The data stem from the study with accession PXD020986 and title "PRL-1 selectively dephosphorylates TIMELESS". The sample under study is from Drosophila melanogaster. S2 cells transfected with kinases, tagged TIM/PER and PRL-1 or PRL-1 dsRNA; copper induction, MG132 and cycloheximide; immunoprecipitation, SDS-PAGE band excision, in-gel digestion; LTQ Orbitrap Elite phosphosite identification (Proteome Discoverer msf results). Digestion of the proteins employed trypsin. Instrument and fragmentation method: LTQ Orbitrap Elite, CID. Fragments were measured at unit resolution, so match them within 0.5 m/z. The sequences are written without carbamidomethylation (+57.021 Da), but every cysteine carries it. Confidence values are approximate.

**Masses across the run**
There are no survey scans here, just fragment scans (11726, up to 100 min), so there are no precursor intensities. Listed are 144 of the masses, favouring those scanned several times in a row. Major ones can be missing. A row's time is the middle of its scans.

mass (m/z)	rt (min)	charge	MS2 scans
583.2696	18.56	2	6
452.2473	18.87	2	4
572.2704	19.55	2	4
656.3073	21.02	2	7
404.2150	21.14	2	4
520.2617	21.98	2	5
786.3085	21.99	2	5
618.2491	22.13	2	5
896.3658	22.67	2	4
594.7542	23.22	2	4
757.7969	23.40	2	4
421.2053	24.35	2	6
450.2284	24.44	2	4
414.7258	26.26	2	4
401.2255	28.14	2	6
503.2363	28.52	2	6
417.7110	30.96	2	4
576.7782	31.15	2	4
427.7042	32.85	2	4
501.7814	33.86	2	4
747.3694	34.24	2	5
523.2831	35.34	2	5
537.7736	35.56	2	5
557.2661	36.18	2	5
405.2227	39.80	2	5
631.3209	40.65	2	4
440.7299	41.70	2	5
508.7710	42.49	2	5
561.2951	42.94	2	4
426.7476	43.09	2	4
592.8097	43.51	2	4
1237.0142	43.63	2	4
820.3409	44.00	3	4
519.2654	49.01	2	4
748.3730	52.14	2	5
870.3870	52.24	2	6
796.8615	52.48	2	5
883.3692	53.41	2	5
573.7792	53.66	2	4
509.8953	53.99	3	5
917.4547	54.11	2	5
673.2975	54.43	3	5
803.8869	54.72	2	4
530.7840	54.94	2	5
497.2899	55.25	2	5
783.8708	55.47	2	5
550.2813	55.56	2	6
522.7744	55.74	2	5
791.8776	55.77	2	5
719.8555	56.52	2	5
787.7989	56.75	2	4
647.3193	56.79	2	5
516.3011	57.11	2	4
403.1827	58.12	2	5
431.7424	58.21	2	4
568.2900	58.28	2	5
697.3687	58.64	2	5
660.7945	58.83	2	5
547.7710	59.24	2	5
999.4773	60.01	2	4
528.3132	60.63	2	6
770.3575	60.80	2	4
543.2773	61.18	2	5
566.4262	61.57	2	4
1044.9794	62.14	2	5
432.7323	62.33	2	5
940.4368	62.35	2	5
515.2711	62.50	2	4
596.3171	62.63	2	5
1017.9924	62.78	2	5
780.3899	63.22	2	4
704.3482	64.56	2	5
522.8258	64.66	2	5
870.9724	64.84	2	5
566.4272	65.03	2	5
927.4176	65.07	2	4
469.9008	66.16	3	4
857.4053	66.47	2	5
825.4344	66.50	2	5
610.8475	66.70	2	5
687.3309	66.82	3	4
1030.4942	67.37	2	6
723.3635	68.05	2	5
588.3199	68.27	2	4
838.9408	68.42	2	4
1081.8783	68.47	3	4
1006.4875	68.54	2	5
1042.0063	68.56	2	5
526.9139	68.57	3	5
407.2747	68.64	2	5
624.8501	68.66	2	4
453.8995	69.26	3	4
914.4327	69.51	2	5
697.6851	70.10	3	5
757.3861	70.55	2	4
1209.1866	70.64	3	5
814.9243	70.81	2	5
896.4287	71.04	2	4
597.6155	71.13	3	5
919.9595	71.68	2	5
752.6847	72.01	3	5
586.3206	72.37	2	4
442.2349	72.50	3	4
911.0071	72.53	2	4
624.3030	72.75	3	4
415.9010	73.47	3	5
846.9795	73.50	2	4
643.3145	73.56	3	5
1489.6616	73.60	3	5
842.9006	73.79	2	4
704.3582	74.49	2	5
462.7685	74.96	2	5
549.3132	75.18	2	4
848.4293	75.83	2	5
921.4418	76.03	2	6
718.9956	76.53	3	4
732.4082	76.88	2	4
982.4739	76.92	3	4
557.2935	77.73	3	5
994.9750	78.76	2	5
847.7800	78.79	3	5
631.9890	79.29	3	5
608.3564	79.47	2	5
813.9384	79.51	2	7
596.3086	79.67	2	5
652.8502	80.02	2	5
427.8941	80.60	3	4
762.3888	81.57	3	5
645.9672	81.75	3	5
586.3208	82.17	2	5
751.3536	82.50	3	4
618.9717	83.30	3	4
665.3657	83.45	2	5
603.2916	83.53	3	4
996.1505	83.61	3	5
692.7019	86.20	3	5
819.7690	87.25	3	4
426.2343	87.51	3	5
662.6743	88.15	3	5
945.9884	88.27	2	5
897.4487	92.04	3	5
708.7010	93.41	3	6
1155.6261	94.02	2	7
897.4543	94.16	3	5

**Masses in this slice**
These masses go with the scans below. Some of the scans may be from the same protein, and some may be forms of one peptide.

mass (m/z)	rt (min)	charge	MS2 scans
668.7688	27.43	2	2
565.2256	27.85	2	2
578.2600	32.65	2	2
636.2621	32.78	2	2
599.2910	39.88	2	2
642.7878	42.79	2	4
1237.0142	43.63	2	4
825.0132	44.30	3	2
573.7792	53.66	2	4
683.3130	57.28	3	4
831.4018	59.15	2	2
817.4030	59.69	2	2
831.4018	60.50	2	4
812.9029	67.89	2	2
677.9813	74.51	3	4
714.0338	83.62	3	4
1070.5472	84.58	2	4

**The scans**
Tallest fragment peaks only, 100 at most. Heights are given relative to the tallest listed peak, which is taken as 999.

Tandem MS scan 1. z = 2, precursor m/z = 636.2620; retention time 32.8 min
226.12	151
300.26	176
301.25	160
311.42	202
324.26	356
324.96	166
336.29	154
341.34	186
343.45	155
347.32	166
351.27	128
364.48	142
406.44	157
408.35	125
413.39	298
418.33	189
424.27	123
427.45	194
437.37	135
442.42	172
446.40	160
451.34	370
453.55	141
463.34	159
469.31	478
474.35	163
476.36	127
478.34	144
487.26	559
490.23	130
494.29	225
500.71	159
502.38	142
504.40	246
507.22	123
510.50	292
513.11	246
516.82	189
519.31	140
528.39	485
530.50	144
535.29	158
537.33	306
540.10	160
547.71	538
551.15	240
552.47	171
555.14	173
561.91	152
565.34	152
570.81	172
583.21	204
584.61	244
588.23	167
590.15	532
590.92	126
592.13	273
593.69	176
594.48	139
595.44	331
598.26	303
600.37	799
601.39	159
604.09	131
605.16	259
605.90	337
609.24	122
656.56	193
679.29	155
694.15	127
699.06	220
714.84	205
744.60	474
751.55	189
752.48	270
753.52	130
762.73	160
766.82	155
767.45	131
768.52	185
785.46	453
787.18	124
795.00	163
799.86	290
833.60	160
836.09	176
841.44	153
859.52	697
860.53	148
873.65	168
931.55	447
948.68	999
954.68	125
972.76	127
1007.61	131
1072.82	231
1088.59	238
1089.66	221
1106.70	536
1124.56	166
Candidate peptides: {"ANNLDQEYSAM[+15.9949]": "98%"}
Source protein: Protein timeless (tim, P49021)
Peaks accounted for: 324.26 [y3] | 487.26 [y4] | 744.60 [y6] | 859.52 [y7] | 300.26 [b3] | 413.39 [b4] | 528.39 [b5] | 785.46 [b7] | 948.68 [b8] | 1106.70 [b10] | 469.31 [y4-H2O] | 841.44 [y7-H2O] | 767.45 [b7-H2O] | 768.52 [b7-NH3] | 931.55 [b8-NH3] | 1088.59 [b10-H2O] | 860.53 [y7 iso1]

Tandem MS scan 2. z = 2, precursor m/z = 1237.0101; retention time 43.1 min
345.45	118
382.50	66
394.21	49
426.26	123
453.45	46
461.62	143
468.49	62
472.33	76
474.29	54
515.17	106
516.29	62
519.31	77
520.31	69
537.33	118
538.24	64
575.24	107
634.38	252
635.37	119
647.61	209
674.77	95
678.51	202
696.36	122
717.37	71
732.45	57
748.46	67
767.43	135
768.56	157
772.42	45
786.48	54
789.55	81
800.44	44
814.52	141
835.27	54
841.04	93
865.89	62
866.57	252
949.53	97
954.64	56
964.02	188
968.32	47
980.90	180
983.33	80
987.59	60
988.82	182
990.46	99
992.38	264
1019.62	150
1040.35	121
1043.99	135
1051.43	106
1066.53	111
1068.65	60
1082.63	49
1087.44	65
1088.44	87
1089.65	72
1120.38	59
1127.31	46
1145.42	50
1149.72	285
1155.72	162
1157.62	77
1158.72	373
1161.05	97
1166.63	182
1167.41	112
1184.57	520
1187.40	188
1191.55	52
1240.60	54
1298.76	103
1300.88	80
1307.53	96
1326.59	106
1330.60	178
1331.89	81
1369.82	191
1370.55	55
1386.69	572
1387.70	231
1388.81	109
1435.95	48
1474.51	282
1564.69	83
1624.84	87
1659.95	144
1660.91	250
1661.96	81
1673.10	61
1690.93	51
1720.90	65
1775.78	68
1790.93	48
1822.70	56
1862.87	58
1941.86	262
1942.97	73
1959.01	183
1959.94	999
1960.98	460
Candidate peptides: {"TGPSGDPSDCIGSSSTTVDDEGFGK": "90%"}
Source protein: Protein timeless (tim, P49021)
Peaks accounted for: 537.33 [y5] | 767.43 [y7] | 866.57 [y8] | 1068.65 [y10] | 1155.72 [y11] | 1386.69 [y14] | 1659.95 [y16] | 1959.01 [y19] | 515.17 [b6] | 814.52 [b9] | 1087.44 [b11] | 519.31 [y5-H2O] | 634.38 [y6-H2O] | 949.53 [y9-H2O] | 1369.82 [y14-NH3] | 1941.86 [y19-NH3] | 382.50 [b5-H2O] | 786.48 [a9] | 635.37 [y6-H2O iso1] | 1942.97 [y19-NH3 iso1]

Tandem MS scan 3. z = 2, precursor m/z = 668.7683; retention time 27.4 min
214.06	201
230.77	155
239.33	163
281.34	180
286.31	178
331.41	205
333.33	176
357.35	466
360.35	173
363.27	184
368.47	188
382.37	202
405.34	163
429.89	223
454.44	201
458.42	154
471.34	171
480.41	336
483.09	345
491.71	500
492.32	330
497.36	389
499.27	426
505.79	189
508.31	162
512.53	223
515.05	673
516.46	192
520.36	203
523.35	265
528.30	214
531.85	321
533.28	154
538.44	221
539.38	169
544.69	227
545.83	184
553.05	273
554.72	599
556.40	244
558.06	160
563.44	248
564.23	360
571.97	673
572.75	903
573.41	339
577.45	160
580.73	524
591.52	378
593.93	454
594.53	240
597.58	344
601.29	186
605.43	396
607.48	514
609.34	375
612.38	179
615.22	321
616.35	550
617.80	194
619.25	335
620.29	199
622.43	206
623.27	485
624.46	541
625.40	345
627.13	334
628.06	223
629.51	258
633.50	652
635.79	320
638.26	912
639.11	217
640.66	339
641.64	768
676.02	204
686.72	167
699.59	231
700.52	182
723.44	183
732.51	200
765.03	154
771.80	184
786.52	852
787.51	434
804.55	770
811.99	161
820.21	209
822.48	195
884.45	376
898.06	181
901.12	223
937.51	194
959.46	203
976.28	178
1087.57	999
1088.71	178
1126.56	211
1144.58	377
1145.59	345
Against scan 2, this peptide measures about 1136.48 Da lighter. Shared peaks include scan 2's b11. Shifted by that mass: scan 2's y16 to 523.35 (y5 here), y19 to 822.48 (y8 here).
Candidate peptides: {"TGPSGDPSDCIGSS": "99%"}
Source protein: Protein timeless (tim, P49021)
Peaks accounted for: 363.27 [y4] | 523.35 [y5] | 638.26 [y6] | 822.48 [y8] | 937.51 [y9] | 612.38 [b7] | 1087.57 [b11] | 1144.58 [b12] | 382.37 [b5-H2O] | 1126.56 [b12-H2O] | 639.11 [y6 iso1] | 1088.71 [b11 iso1] | 1145.59 [b12 iso1]

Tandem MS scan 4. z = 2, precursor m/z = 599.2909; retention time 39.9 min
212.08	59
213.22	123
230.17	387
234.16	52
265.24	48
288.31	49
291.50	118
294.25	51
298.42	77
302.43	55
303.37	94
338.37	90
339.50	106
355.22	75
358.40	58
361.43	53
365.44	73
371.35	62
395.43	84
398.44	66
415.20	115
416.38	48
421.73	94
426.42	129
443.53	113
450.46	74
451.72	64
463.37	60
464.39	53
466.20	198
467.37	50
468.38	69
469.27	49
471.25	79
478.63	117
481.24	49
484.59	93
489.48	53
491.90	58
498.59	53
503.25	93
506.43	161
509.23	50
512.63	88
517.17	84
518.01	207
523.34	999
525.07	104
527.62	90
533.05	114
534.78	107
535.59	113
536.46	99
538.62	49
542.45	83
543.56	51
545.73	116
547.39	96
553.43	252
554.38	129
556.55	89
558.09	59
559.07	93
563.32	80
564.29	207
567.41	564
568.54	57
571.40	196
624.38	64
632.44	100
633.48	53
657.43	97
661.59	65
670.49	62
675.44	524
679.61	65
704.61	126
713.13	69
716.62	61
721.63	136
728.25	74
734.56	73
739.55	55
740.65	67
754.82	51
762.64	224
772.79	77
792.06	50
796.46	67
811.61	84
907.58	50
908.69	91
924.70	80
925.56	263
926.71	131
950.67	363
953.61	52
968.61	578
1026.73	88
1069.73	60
Candidate peptides: {"YTPDPTPPVPN": "99%"}
Source protein: Protein timeless (tim, P49021)
Peaks accounted for: 230.17 [y2] | 426.42 [y4] | 523.34 [y5] | 624.38 [y6] | 721.63 [y7] | 265.24 [b2] | 675.44 [b6] | 968.61 [b9] | 213.22 [y2-NH3] | 506.43 [y5-NH3] | 657.43 [b6-H2O] | 950.67 [b9-H2O]

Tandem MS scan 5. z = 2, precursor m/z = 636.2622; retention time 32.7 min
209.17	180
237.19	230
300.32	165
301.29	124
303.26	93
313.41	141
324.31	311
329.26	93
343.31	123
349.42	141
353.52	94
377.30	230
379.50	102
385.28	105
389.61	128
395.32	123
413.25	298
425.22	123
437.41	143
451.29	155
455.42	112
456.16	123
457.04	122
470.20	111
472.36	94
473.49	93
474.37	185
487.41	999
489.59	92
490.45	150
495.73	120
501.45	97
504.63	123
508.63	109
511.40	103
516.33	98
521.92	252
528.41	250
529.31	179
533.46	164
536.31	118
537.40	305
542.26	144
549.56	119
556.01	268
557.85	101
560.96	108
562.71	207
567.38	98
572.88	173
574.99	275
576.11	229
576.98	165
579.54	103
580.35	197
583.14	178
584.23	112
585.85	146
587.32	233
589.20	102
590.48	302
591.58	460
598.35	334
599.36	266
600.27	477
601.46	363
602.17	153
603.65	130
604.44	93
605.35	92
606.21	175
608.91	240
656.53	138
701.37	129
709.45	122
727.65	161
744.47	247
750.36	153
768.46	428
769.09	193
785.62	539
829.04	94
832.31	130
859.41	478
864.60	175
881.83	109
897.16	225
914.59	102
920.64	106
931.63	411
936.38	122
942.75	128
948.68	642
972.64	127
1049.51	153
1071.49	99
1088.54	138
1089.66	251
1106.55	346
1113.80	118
The same precursor as scan 1 and at about the same time. Shared peaks include that scan's b5, b7, b8, b10, y3, y4, y6 and y7.
Candidate peptides: {"ANNLDQEYSAM[+15.9949]": "99%"}
Source protein: Protein timeless (tim, P49021)
Peaks accounted for: 237.19 [y2] | 324.31 [y3] | 487.41 [y4] | 744.47 [y6] | 859.41 [y7] | 972.64 [y8] | 300.32 [b3] | 413.25 [b4] | 528.41 [b5] | 656.53 [b6] | 785.62 [b7] | 948.68 [b8] | 1106.55 [b10] | 395.32 [b4-H2O] | 511.40 [b5-NH3] | 1088.54 [b10-H2O] | 385.28 [a4]

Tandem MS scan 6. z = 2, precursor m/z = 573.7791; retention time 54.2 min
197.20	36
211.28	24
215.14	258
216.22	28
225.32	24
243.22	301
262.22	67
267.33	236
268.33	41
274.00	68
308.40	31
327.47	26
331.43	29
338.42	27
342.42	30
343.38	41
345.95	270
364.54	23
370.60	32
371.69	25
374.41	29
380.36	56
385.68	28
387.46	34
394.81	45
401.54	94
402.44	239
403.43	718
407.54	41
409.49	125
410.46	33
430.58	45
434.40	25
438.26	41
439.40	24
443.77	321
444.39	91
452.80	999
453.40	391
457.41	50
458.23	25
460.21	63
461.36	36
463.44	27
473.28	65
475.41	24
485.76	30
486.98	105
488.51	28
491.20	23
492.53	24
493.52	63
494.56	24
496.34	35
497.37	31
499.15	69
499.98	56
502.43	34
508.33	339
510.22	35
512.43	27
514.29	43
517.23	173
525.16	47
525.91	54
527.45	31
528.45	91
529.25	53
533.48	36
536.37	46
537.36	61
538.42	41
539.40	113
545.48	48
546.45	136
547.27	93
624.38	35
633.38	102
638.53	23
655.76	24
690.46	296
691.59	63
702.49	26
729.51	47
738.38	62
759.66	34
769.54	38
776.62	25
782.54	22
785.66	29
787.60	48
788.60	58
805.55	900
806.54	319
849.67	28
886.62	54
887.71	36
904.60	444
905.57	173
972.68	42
Candidate peptides: {"LEVN[+0.9840]GSHFSR": "98%"}
Source protein: Protein timeless (tim, P49021)
Peaks accounted for: 262.22 [y2] | 409.49 [y3] | 546.45 [y4] | 633.38 [y5] | 690.46 [y6] | 345.95 [y6(2+)] | 805.55 [y7] | 403.43 [y7(2+)] | 904.60 [y8] | 452.80 [y8(2+)] | 243.22 [b2] | 342.42 [b3] | 457.41 [b4] | 972.68 [b9] | 486.98 [b9(2+)] | 528.45 [y4-H2O] | 225.32 [b2-H2O] | 215.14 [a2] | 410.46 [y3 iso1] | 691.59 [y6 iso1] | 806.54 [y7 iso1] | 905.57 [y8 iso1]

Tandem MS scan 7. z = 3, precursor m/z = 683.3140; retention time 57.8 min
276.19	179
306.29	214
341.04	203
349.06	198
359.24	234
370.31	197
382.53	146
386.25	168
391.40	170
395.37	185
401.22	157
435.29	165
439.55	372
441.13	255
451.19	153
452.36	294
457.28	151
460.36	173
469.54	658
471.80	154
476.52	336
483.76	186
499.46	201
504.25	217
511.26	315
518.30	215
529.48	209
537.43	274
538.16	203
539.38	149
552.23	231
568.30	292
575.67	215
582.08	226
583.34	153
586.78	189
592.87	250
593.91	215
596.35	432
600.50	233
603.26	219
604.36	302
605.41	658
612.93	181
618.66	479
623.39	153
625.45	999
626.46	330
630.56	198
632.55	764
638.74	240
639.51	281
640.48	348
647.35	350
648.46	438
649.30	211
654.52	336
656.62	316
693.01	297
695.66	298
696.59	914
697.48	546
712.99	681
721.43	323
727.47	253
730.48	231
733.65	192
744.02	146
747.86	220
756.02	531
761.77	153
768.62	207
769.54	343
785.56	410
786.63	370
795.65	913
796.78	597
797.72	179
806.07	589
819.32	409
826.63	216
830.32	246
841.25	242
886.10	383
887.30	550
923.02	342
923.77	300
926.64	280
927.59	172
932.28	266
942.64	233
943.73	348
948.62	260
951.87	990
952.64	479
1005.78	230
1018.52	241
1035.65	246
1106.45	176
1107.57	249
Compared with scan 5, this peptide measures about 776.41 Da heavier. Shared peaks include that scan's b6, b7 and b8.
Candidate peptides: {"ANNLDQEYSAM[+15.9949]VASVYEK": "99%"}
Source protein: Protein timeless (tim, P49021)
Peaks accounted for: 276.19 [y2] | 439.55 [y3] | 625.45 [y5] | 696.59 [y6] | 795.65 [y7] | 942.64 [y8] | 632.55 [y11(2+)] | 932.28 [y16(2+)] | 656.62 [b6] | 785.56 [b7] | 948.62 [b8] | 1035.65 [b9] | 756.02 [b14(2+)] | 887.30 [b16(2+)] | 951.87 [b17(2+)] | 395.37 [b4-H2O] | 618.66 [b11-H2O(2+)] | 626.46 [y5 iso1] | 697.48 [y6 iso1] | 796.78 [y7 iso1]

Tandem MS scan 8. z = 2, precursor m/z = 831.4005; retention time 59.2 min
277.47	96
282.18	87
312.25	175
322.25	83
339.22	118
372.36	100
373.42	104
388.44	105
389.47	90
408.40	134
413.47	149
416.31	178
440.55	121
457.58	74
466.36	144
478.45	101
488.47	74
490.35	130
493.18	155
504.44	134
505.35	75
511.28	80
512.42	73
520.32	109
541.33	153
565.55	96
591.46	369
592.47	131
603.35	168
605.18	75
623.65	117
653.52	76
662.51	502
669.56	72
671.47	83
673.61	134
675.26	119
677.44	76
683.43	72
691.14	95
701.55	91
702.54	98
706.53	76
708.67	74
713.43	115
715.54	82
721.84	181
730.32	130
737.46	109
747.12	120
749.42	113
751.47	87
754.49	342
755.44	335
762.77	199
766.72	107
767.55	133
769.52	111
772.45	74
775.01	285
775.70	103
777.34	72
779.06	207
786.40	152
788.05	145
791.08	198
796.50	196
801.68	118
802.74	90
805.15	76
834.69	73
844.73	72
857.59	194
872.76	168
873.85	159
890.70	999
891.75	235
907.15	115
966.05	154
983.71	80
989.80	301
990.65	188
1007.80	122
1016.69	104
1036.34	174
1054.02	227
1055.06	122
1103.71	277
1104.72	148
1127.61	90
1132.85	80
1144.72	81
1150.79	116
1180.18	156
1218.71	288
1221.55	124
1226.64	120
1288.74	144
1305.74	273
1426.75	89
Candidate peptides: {"ELNSDNVS[+27.9949]LASDLTR": "90%"}
Source protein: Protein timeless (tim, P49021)
Peaks accounted for: 504.44 [y4] | 591.46 [y5] | 662.51 [y6] | 775.70 [y7] | 388.44 [y7(2+)] | 890.70 [y8] | 989.80 [y9] | 1103.71 [y10] | 1218.71 [y11] | 1305.74 [y12] | 653.52 [y12(2+)] | 772.45 [b7] | 372.36 [y3-NH3] | 1288.74 [y12-NH3] | 339.22 [b3-H2O] | 541.33 [b5-H2O] | 754.49 [b7-H2O] | 416.31 [a4] | 592.47 [y5 iso1] | 891.75 [y8 iso1] | 990.65 [y9 iso1] | 1104.72 [y10 iso1]

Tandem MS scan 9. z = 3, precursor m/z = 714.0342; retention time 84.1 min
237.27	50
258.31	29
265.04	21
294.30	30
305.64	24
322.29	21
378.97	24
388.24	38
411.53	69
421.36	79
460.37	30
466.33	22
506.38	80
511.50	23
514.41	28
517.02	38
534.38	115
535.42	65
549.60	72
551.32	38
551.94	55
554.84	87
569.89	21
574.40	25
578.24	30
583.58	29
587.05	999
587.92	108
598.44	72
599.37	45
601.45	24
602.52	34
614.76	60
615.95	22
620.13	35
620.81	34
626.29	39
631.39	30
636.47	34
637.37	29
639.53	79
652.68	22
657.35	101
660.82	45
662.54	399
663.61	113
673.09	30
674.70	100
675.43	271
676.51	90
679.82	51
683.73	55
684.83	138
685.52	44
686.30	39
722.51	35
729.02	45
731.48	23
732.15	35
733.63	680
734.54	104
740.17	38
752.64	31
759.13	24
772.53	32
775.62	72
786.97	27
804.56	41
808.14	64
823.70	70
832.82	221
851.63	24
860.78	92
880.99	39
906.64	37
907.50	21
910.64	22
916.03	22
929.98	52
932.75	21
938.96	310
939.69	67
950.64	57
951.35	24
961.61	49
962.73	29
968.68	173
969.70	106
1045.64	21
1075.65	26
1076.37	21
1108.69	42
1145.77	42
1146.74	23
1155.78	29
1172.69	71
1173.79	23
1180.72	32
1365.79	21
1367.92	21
Against scan 4, this peptide measures about 942.51 Da heavier. Shared peaks include scan 4's b6 and b9. Moved by the same mass: that scan's y2 to 1172.69 (y9 here).
Candidate peptides: {"YTPDPTPPVPNWLQLVM[+15.9949]R": "99%"}
Source protein: Protein timeless (tim, P49021)
Peaks accounted for: 322.29 [y2] | 421.36 [y3] | 534.38 [y4] | 662.54 [y5] | 961.61 [y7] | 1075.65 [y8] | 1172.69 [y9] | 587.05 [y9(2+)] | 636.47 [y10(2+)] | 684.83 [y11(2+)] | 733.63 [y12(2+)] | 832.82 [y14(2+)] | 938.96 [y16(2+)] | 574.40 [b5] | 675.43 [b6] | 772.53 [b7] | 968.68 [b9] | 1365.79 [b12] | 860.78 [b15(2+)] | 657.35 [b6-H2O] | 674.70 [b12-H2O(2+)] | 237.27 [a2] | 663.61 [y5 iso1] | 676.51 [b6 iso1] | 962.73 [y7 iso1] | 969.70 [b9 iso1] | 1173.79 [y9 iso1]

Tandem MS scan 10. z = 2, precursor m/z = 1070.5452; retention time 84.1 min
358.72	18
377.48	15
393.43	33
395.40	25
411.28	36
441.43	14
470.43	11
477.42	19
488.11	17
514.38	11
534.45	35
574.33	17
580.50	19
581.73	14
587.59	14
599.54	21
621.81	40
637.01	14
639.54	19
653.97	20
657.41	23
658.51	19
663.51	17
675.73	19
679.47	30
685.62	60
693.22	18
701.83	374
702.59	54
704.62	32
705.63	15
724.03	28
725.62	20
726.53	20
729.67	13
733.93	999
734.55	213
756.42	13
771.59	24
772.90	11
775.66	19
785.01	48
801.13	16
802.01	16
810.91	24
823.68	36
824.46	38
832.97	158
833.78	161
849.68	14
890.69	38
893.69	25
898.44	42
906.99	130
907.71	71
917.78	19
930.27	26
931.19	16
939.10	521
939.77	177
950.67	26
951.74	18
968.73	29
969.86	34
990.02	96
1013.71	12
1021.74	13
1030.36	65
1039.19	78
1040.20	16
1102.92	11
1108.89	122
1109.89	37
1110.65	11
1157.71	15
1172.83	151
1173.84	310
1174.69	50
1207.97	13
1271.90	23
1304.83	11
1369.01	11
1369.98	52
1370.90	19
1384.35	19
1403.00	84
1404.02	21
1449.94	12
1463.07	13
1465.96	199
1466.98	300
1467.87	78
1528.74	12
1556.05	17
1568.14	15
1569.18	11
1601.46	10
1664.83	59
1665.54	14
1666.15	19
Candidate peptides: {"YTPDPTPPVPNWLQLVM[+15.9949]R": "90%"}
Source protein: Protein timeless (tim, P49021)
Peaks accounted for: 534.45 [y4] | 1172.83 [y9] | 1465.96 [y12] | 657.41 [b6-H2O]

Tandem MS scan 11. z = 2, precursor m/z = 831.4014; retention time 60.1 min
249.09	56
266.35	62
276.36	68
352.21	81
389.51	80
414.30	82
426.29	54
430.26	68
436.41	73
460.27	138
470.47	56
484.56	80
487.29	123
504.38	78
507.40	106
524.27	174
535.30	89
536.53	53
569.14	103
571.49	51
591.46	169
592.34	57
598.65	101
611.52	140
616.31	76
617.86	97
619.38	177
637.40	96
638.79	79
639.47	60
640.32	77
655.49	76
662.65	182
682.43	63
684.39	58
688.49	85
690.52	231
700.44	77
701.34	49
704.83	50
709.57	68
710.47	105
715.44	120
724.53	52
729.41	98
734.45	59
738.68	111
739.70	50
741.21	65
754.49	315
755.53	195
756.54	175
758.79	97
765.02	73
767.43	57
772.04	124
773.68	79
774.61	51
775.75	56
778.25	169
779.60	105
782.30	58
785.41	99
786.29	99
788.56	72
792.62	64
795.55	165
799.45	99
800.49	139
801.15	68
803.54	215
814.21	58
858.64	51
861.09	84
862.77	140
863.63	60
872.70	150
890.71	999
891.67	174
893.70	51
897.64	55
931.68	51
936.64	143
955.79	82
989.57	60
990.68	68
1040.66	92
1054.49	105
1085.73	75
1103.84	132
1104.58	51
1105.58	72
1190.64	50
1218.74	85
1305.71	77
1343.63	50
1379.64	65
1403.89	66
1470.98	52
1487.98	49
Same precursor as scan 8. A modification may sit on another residue here, which would move the fragments between the two sites. The peaks in common include that scan's y4, y8, y9, y10, y11 and y12.
Candidate peptides: {"ELNSDNVSLAS[+27.9949]DLTR": "75%", "ELNSDNVS[+27.9949]LASDLTR": "5%"}
Localization is not certain.
Source protein: Protein timeless (tim, P49021)
Fragments explained for the first candidate: 276.36 [y2] | 389.51 [y3] | 504.38 [y4] | 619.38 [y5] | 690.52 [y6] | 803.54 [y7] | 890.71 [y8] | 989.57 [y9] | 1103.84 [y10] | 1218.74 [y11] | 1305.71 [y12] | 710.47 [y13(2+)] | 1487.98 [b14] | 487.29 [y4-NH3] | 1085.73 [y10-H2O] | 426.29 [b4-H2O] | 655.49 [b6-H2O] | 754.49 [b7-H2O] | 755.53 [b7-H2O iso1] | 891.67 [y8 iso1]

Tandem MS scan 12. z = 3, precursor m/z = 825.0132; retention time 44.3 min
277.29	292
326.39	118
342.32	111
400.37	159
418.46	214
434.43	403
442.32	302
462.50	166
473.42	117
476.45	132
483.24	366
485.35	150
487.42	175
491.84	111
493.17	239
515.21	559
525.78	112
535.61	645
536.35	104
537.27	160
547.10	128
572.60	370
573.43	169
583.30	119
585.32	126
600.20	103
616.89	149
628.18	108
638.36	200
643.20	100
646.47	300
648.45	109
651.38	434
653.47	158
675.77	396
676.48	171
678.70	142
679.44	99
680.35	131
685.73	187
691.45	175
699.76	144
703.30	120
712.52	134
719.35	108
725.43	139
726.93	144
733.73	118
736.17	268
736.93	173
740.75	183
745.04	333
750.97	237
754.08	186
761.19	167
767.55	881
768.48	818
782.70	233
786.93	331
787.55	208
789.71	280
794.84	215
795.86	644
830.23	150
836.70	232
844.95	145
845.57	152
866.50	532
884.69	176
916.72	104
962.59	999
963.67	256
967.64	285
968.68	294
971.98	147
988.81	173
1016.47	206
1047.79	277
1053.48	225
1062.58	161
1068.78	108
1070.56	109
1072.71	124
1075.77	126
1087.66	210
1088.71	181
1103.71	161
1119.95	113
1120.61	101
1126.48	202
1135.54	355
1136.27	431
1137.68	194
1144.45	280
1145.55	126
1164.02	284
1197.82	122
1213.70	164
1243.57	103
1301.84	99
The same neutral mass as scan 2, at another charge. Recurring here: scan 2's b6, b11, y5, y7 and y8.
Candidate peptides: {"TGPSGDPSDCIGSSSTTVDDEGFGK": "99%"}
Source protein: Protein timeless (tim, P49021)
Peaks accounted for: 537.27 [y5] | 767.55 [y7] | 866.50 [y8] | 967.64 [y9] | 400.37 [b5] | 515.21 [b6] | 1087.66 [b11] | 1144.45 [b12] | 572.60 [b12(2+)] | 703.30 [b15(2+)] | 754.08 [b16(2+)] | 1135.54 [b23(2+)] | 1164.02 [b24(2+)] | 745.04 [b16-H2O(2+)] | 1088.71 [b11 iso1] | 1145.55 [b12 iso1]

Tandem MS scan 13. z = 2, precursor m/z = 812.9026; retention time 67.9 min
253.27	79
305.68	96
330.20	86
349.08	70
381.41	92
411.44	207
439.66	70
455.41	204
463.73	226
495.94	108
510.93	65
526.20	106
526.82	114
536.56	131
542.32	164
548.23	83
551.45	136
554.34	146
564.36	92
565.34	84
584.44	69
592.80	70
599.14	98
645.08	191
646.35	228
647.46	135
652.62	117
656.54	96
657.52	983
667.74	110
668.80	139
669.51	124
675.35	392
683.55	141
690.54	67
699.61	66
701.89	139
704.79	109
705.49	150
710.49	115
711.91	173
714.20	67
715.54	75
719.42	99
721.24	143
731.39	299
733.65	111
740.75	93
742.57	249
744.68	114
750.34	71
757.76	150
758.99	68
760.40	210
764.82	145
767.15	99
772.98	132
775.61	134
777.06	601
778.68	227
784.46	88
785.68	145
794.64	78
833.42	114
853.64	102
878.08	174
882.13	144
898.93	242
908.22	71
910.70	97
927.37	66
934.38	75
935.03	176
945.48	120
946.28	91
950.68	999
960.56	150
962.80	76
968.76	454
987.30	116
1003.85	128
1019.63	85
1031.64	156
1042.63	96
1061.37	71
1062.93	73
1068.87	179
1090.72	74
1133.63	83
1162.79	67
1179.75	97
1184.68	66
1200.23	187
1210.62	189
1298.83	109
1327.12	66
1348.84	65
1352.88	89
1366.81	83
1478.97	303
Against scan 4, this peptide measures about 427.22 Da heavier. The peaks in common include that scan's b6 and b9. Moved by the same mass: scan 4's y2 to 657.52 (y5 here), y4 to 853.64 (y7 here), y5 to 950.68 (y8 here).
Candidate peptides: {"YTPDPTPPVPNWLQ": "55%"}
Source protein: Protein timeless (tim, P49021), if the peptide is right
Peaks accounted for: 657.52 [y5] | 853.64 [y7] | 950.68 [y8] | 675.35 [b6] | 968.76 [b9] | 1179.75 [b11] | 1478.97 [b13] | 1162.79 [b11-NH3] | 1348.84 [b12-NH3]

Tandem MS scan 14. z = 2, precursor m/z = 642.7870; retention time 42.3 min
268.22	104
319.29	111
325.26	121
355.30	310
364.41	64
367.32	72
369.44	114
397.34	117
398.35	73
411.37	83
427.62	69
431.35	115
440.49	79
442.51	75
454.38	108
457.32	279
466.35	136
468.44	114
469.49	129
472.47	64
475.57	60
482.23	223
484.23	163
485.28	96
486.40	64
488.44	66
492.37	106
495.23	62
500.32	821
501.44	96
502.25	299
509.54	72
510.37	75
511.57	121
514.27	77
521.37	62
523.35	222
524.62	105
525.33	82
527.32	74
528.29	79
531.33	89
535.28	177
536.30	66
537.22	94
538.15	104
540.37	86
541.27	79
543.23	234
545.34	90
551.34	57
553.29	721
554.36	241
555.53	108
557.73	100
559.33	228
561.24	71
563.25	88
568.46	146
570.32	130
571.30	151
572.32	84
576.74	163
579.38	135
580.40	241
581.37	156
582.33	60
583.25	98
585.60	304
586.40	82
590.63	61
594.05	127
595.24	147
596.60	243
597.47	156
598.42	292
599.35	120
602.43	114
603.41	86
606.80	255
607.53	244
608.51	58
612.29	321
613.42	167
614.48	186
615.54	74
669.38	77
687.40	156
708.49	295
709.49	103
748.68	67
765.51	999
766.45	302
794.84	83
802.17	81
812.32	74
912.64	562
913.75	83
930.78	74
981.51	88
Candidate peptides: unassigned

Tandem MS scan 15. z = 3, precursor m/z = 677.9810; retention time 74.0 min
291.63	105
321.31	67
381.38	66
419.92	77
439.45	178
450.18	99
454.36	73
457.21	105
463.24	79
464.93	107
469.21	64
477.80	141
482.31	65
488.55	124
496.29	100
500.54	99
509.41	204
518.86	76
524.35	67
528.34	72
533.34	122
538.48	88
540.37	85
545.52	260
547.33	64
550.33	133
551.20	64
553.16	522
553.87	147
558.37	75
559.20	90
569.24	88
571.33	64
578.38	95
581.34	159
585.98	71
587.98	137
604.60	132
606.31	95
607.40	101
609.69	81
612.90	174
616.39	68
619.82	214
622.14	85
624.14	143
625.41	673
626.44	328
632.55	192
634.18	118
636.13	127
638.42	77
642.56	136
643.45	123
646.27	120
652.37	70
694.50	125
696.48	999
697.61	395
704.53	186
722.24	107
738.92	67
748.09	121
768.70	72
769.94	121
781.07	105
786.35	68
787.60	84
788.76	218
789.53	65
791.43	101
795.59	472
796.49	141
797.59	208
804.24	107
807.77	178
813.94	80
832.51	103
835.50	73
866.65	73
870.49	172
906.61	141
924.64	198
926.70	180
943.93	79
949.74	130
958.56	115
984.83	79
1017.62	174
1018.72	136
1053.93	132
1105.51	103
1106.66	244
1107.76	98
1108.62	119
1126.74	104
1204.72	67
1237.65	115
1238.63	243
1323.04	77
Compared with scan 7, this peptide measures about 16.00 Da lighter. Recurring here: scan 7's y3, y5, y6 and y7. Moved by the same mass, divided by the ion's charge: that scan's b14(2+) to 748.09, y8 to 926.70.
Candidate peptides: {"ANNLDQEYSAMVASVYEK": "99%"}
Source protein: Protein timeless (tim, P49021)
Peaks accounted for: 439.45 [y3] | 538.48 [y4] | 625.41 [y5] | 696.48 [y6] | 795.59 [y7] | 926.70 [y8] | 528.34 [b5] | 1106.66 [b10] | 553.87 [b10(2+)] | 1237.65 [b11] | 704.53 [b13(2+)] | 748.09 [b14(2+)] | 797.59 [b15(2+)] | 638.42 [b6-H2O] | 1017.62 [b9-H2O] | 509.41 [b9-H2O(2+)] | 738.92 [b14-H2O(2+)] | 626.44 [y5 iso1] | 697.61 [y6 iso1] | 796.49 [y7 iso1] | 1018.72 [b9-H2O iso1] | 1107.76 [b10 iso1]

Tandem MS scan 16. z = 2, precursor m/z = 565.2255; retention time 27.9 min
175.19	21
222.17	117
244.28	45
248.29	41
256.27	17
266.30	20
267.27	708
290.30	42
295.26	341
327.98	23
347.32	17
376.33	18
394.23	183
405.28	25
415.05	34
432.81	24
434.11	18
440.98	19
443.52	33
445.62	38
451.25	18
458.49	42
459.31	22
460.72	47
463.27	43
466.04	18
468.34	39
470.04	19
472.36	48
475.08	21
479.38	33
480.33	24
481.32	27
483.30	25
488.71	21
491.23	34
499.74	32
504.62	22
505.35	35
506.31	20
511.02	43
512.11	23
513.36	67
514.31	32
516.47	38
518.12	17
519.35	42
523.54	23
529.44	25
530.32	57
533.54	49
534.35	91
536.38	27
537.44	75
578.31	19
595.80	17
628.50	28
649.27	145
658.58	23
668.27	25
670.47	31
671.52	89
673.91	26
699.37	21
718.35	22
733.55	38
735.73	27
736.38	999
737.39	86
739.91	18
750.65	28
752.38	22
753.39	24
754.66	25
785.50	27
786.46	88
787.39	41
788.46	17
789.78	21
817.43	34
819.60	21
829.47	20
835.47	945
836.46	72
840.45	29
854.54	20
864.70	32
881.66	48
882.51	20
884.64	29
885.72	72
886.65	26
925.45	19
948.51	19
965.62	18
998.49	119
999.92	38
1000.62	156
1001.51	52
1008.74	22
Candidate peptides: {"MYVSDEDDR": "99%"}
Source protein: Protein timeless (tim, P49021)
Peaks accounted for: 175.19 [y1] | 290.30 [y2] | 405.28 [y3] | 534.35 [y4] | 649.27 [y5] | 736.38 [y6] | 835.47 [y7] | 998.49 [y8] | 295.26 [b2] | 394.23 [b3] | 481.32 [b4] | 840.45 [b7] | 718.35 [y6-H2O] | 817.43 [y7-H2O] | 463.27 [b4-H2O] | 578.31 [b5-H2O] | 267.27 [a2] | 737.39 [y6 iso1] | 836.46 [y7 iso1]

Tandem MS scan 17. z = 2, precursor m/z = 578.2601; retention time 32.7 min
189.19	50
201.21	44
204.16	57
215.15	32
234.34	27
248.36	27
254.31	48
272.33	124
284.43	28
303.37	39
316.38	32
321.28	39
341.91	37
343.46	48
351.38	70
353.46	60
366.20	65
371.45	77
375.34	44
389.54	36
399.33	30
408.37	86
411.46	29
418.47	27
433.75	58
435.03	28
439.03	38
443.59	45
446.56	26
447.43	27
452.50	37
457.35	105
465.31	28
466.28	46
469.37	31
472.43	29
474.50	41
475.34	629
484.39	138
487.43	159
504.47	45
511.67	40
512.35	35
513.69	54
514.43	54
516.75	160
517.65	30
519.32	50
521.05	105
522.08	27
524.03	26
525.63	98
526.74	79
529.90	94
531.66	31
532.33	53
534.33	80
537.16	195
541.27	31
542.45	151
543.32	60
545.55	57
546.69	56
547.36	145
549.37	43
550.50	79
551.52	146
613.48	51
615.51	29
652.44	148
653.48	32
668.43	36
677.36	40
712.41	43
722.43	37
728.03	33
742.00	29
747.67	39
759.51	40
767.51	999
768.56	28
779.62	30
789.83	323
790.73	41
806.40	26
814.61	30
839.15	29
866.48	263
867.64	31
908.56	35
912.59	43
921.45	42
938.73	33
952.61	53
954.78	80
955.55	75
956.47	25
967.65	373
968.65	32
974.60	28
Compared with scan 2, the neutral mass is about 1317.50 Da lighter. Shared peaks include scan 2's y5, y7 and y8.
Candidate peptides: {"STTVDDEGFGK": "99%"}
Source protein: Protein timeless (tim, P49021)
Peaks accounted for: 204.16 [y2] | 351.38 [y3] | 408.37 [y4] | 537.16 [y5] | 652.44 [y6] | 767.51 [y7] | 866.48 [y8] | 967.65 [y9] | 484.39 [y9(2+)] | 189.19 [b2] | 504.47 [b5] | 952.61 [b9] | 475.34 [y9-H2O(2+)] | 272.33 [b3-H2O] | 653.48 [y6 iso1] | 768.56 [y7 iso1] | 867.64 [y8 iso1] | 968.65 [y9 iso1]

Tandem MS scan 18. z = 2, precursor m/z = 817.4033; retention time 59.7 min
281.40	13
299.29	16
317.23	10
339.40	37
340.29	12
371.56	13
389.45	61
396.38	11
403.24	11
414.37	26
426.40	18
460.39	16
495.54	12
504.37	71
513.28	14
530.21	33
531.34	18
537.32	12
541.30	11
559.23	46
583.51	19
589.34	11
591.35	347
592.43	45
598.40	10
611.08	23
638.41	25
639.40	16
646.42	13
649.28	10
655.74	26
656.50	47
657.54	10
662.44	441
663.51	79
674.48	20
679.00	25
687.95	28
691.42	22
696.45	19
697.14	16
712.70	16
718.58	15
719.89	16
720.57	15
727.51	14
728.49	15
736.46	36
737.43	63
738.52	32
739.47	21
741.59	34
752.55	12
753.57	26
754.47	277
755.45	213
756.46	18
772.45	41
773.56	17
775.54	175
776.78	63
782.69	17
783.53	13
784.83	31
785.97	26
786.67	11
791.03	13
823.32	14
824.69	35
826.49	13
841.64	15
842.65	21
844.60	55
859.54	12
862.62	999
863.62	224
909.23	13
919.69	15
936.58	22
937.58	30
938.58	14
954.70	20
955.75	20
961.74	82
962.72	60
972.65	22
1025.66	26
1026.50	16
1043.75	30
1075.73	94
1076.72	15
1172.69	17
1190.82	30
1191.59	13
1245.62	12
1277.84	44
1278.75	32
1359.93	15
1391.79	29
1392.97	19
Against scan 8, the neutral mass is about 27.99 Da lighter. Shared peaks include that scan's b7, y4, y5, y6 and y7. Moved by the same mass: that scan's y8 to 862.62, y9 to 961.74, y10 to 1075.73, y11 to 1190.82, y12 to 1277.84.
Candidate peptides: {"ELNSDNVSLASDLTR": "99%"}
Source protein: Protein timeless (tim, P49021)
Peaks accounted for: 389.45 [y3] | 504.37 [y4] | 591.35 [y5] | 662.44 [y6] | 775.54 [y7] | 862.62 [y8] | 961.74 [y9] | 1075.73 [y10] | 1190.82 [y11] | 1277.84 [y12] | 1391.79 [y13] | 559.23 [b5] | 772.45 [b7] | 972.65 [b9] | 1043.75 [b10] | 844.60 [y8-H2O] | 339.40 [b3-H2O] | 656.50 [b6-NH3] | 754.47 [b7-H2O] | 954.70 [b9-H2O] | 1025.66 [b10-H2O] | 592.43 [y5 iso1] | 657.54 [b6-NH3 iso1] | 663.51 [y6 iso1] | 773.56 [b7 iso1] | 863.62 [y8 iso1] | 962.72 [y9 iso1] | 1076.72 [y10 iso1] | 1278.75 [y12 iso1] | 1392.97 [y13 iso1]

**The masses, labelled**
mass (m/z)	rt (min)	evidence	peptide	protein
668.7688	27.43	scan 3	TGPSGDPSDCIGSS	tim
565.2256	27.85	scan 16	MYVSDEDDR	tim
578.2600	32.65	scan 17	STTVDDEGFGK	tim
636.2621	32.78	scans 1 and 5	ANNLDQEYSAM[+15.9949]	tim
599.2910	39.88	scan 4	YTPDPTPPVPN	tim
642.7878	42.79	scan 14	unknown	-
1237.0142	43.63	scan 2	TGPSGDPSDCIGSSSTTVDDEGFGK	tim
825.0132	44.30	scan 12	TGPSGDPSDCIGSSSTTVDDEGFGK	tim
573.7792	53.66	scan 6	LEVN[+0.9840]GSHFSR	tim
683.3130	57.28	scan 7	ANNLDQEYSAM[+15.9949]VASVYEK	tim
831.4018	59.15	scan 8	ELNSDNVS[+27.9949]LASDLTR	tim
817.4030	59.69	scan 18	ELNSDNVSLASDLTR	tim
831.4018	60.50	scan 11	ELNSDNVSLAS[+27.9949]DLTR (site uncertain)	tim
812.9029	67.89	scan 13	YTPDPTPPVPNWLQ (uncertain)	tim, if the peptide is right
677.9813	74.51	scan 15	ANNLDQEYSAMVASVYEK	tim
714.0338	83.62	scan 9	YTPDPTPPVPNWLQLVM[+15.9949]R	tim
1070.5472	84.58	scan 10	YTPDPTPPVPNWLQLVM[+15.9949]R	tim

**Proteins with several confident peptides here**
- Scans 1, 2, 3, 4, 5, 6, 7, 8, 9, 10, 11, 12, 15, 16, 17 and 18: 10 peptides of Protein timeless (tim, P49021). These scans cover residues 1199-1216, 1223-1247, 1333-1360 and 1363-1386 of its 1398 residues. Scan 13 may belong here too.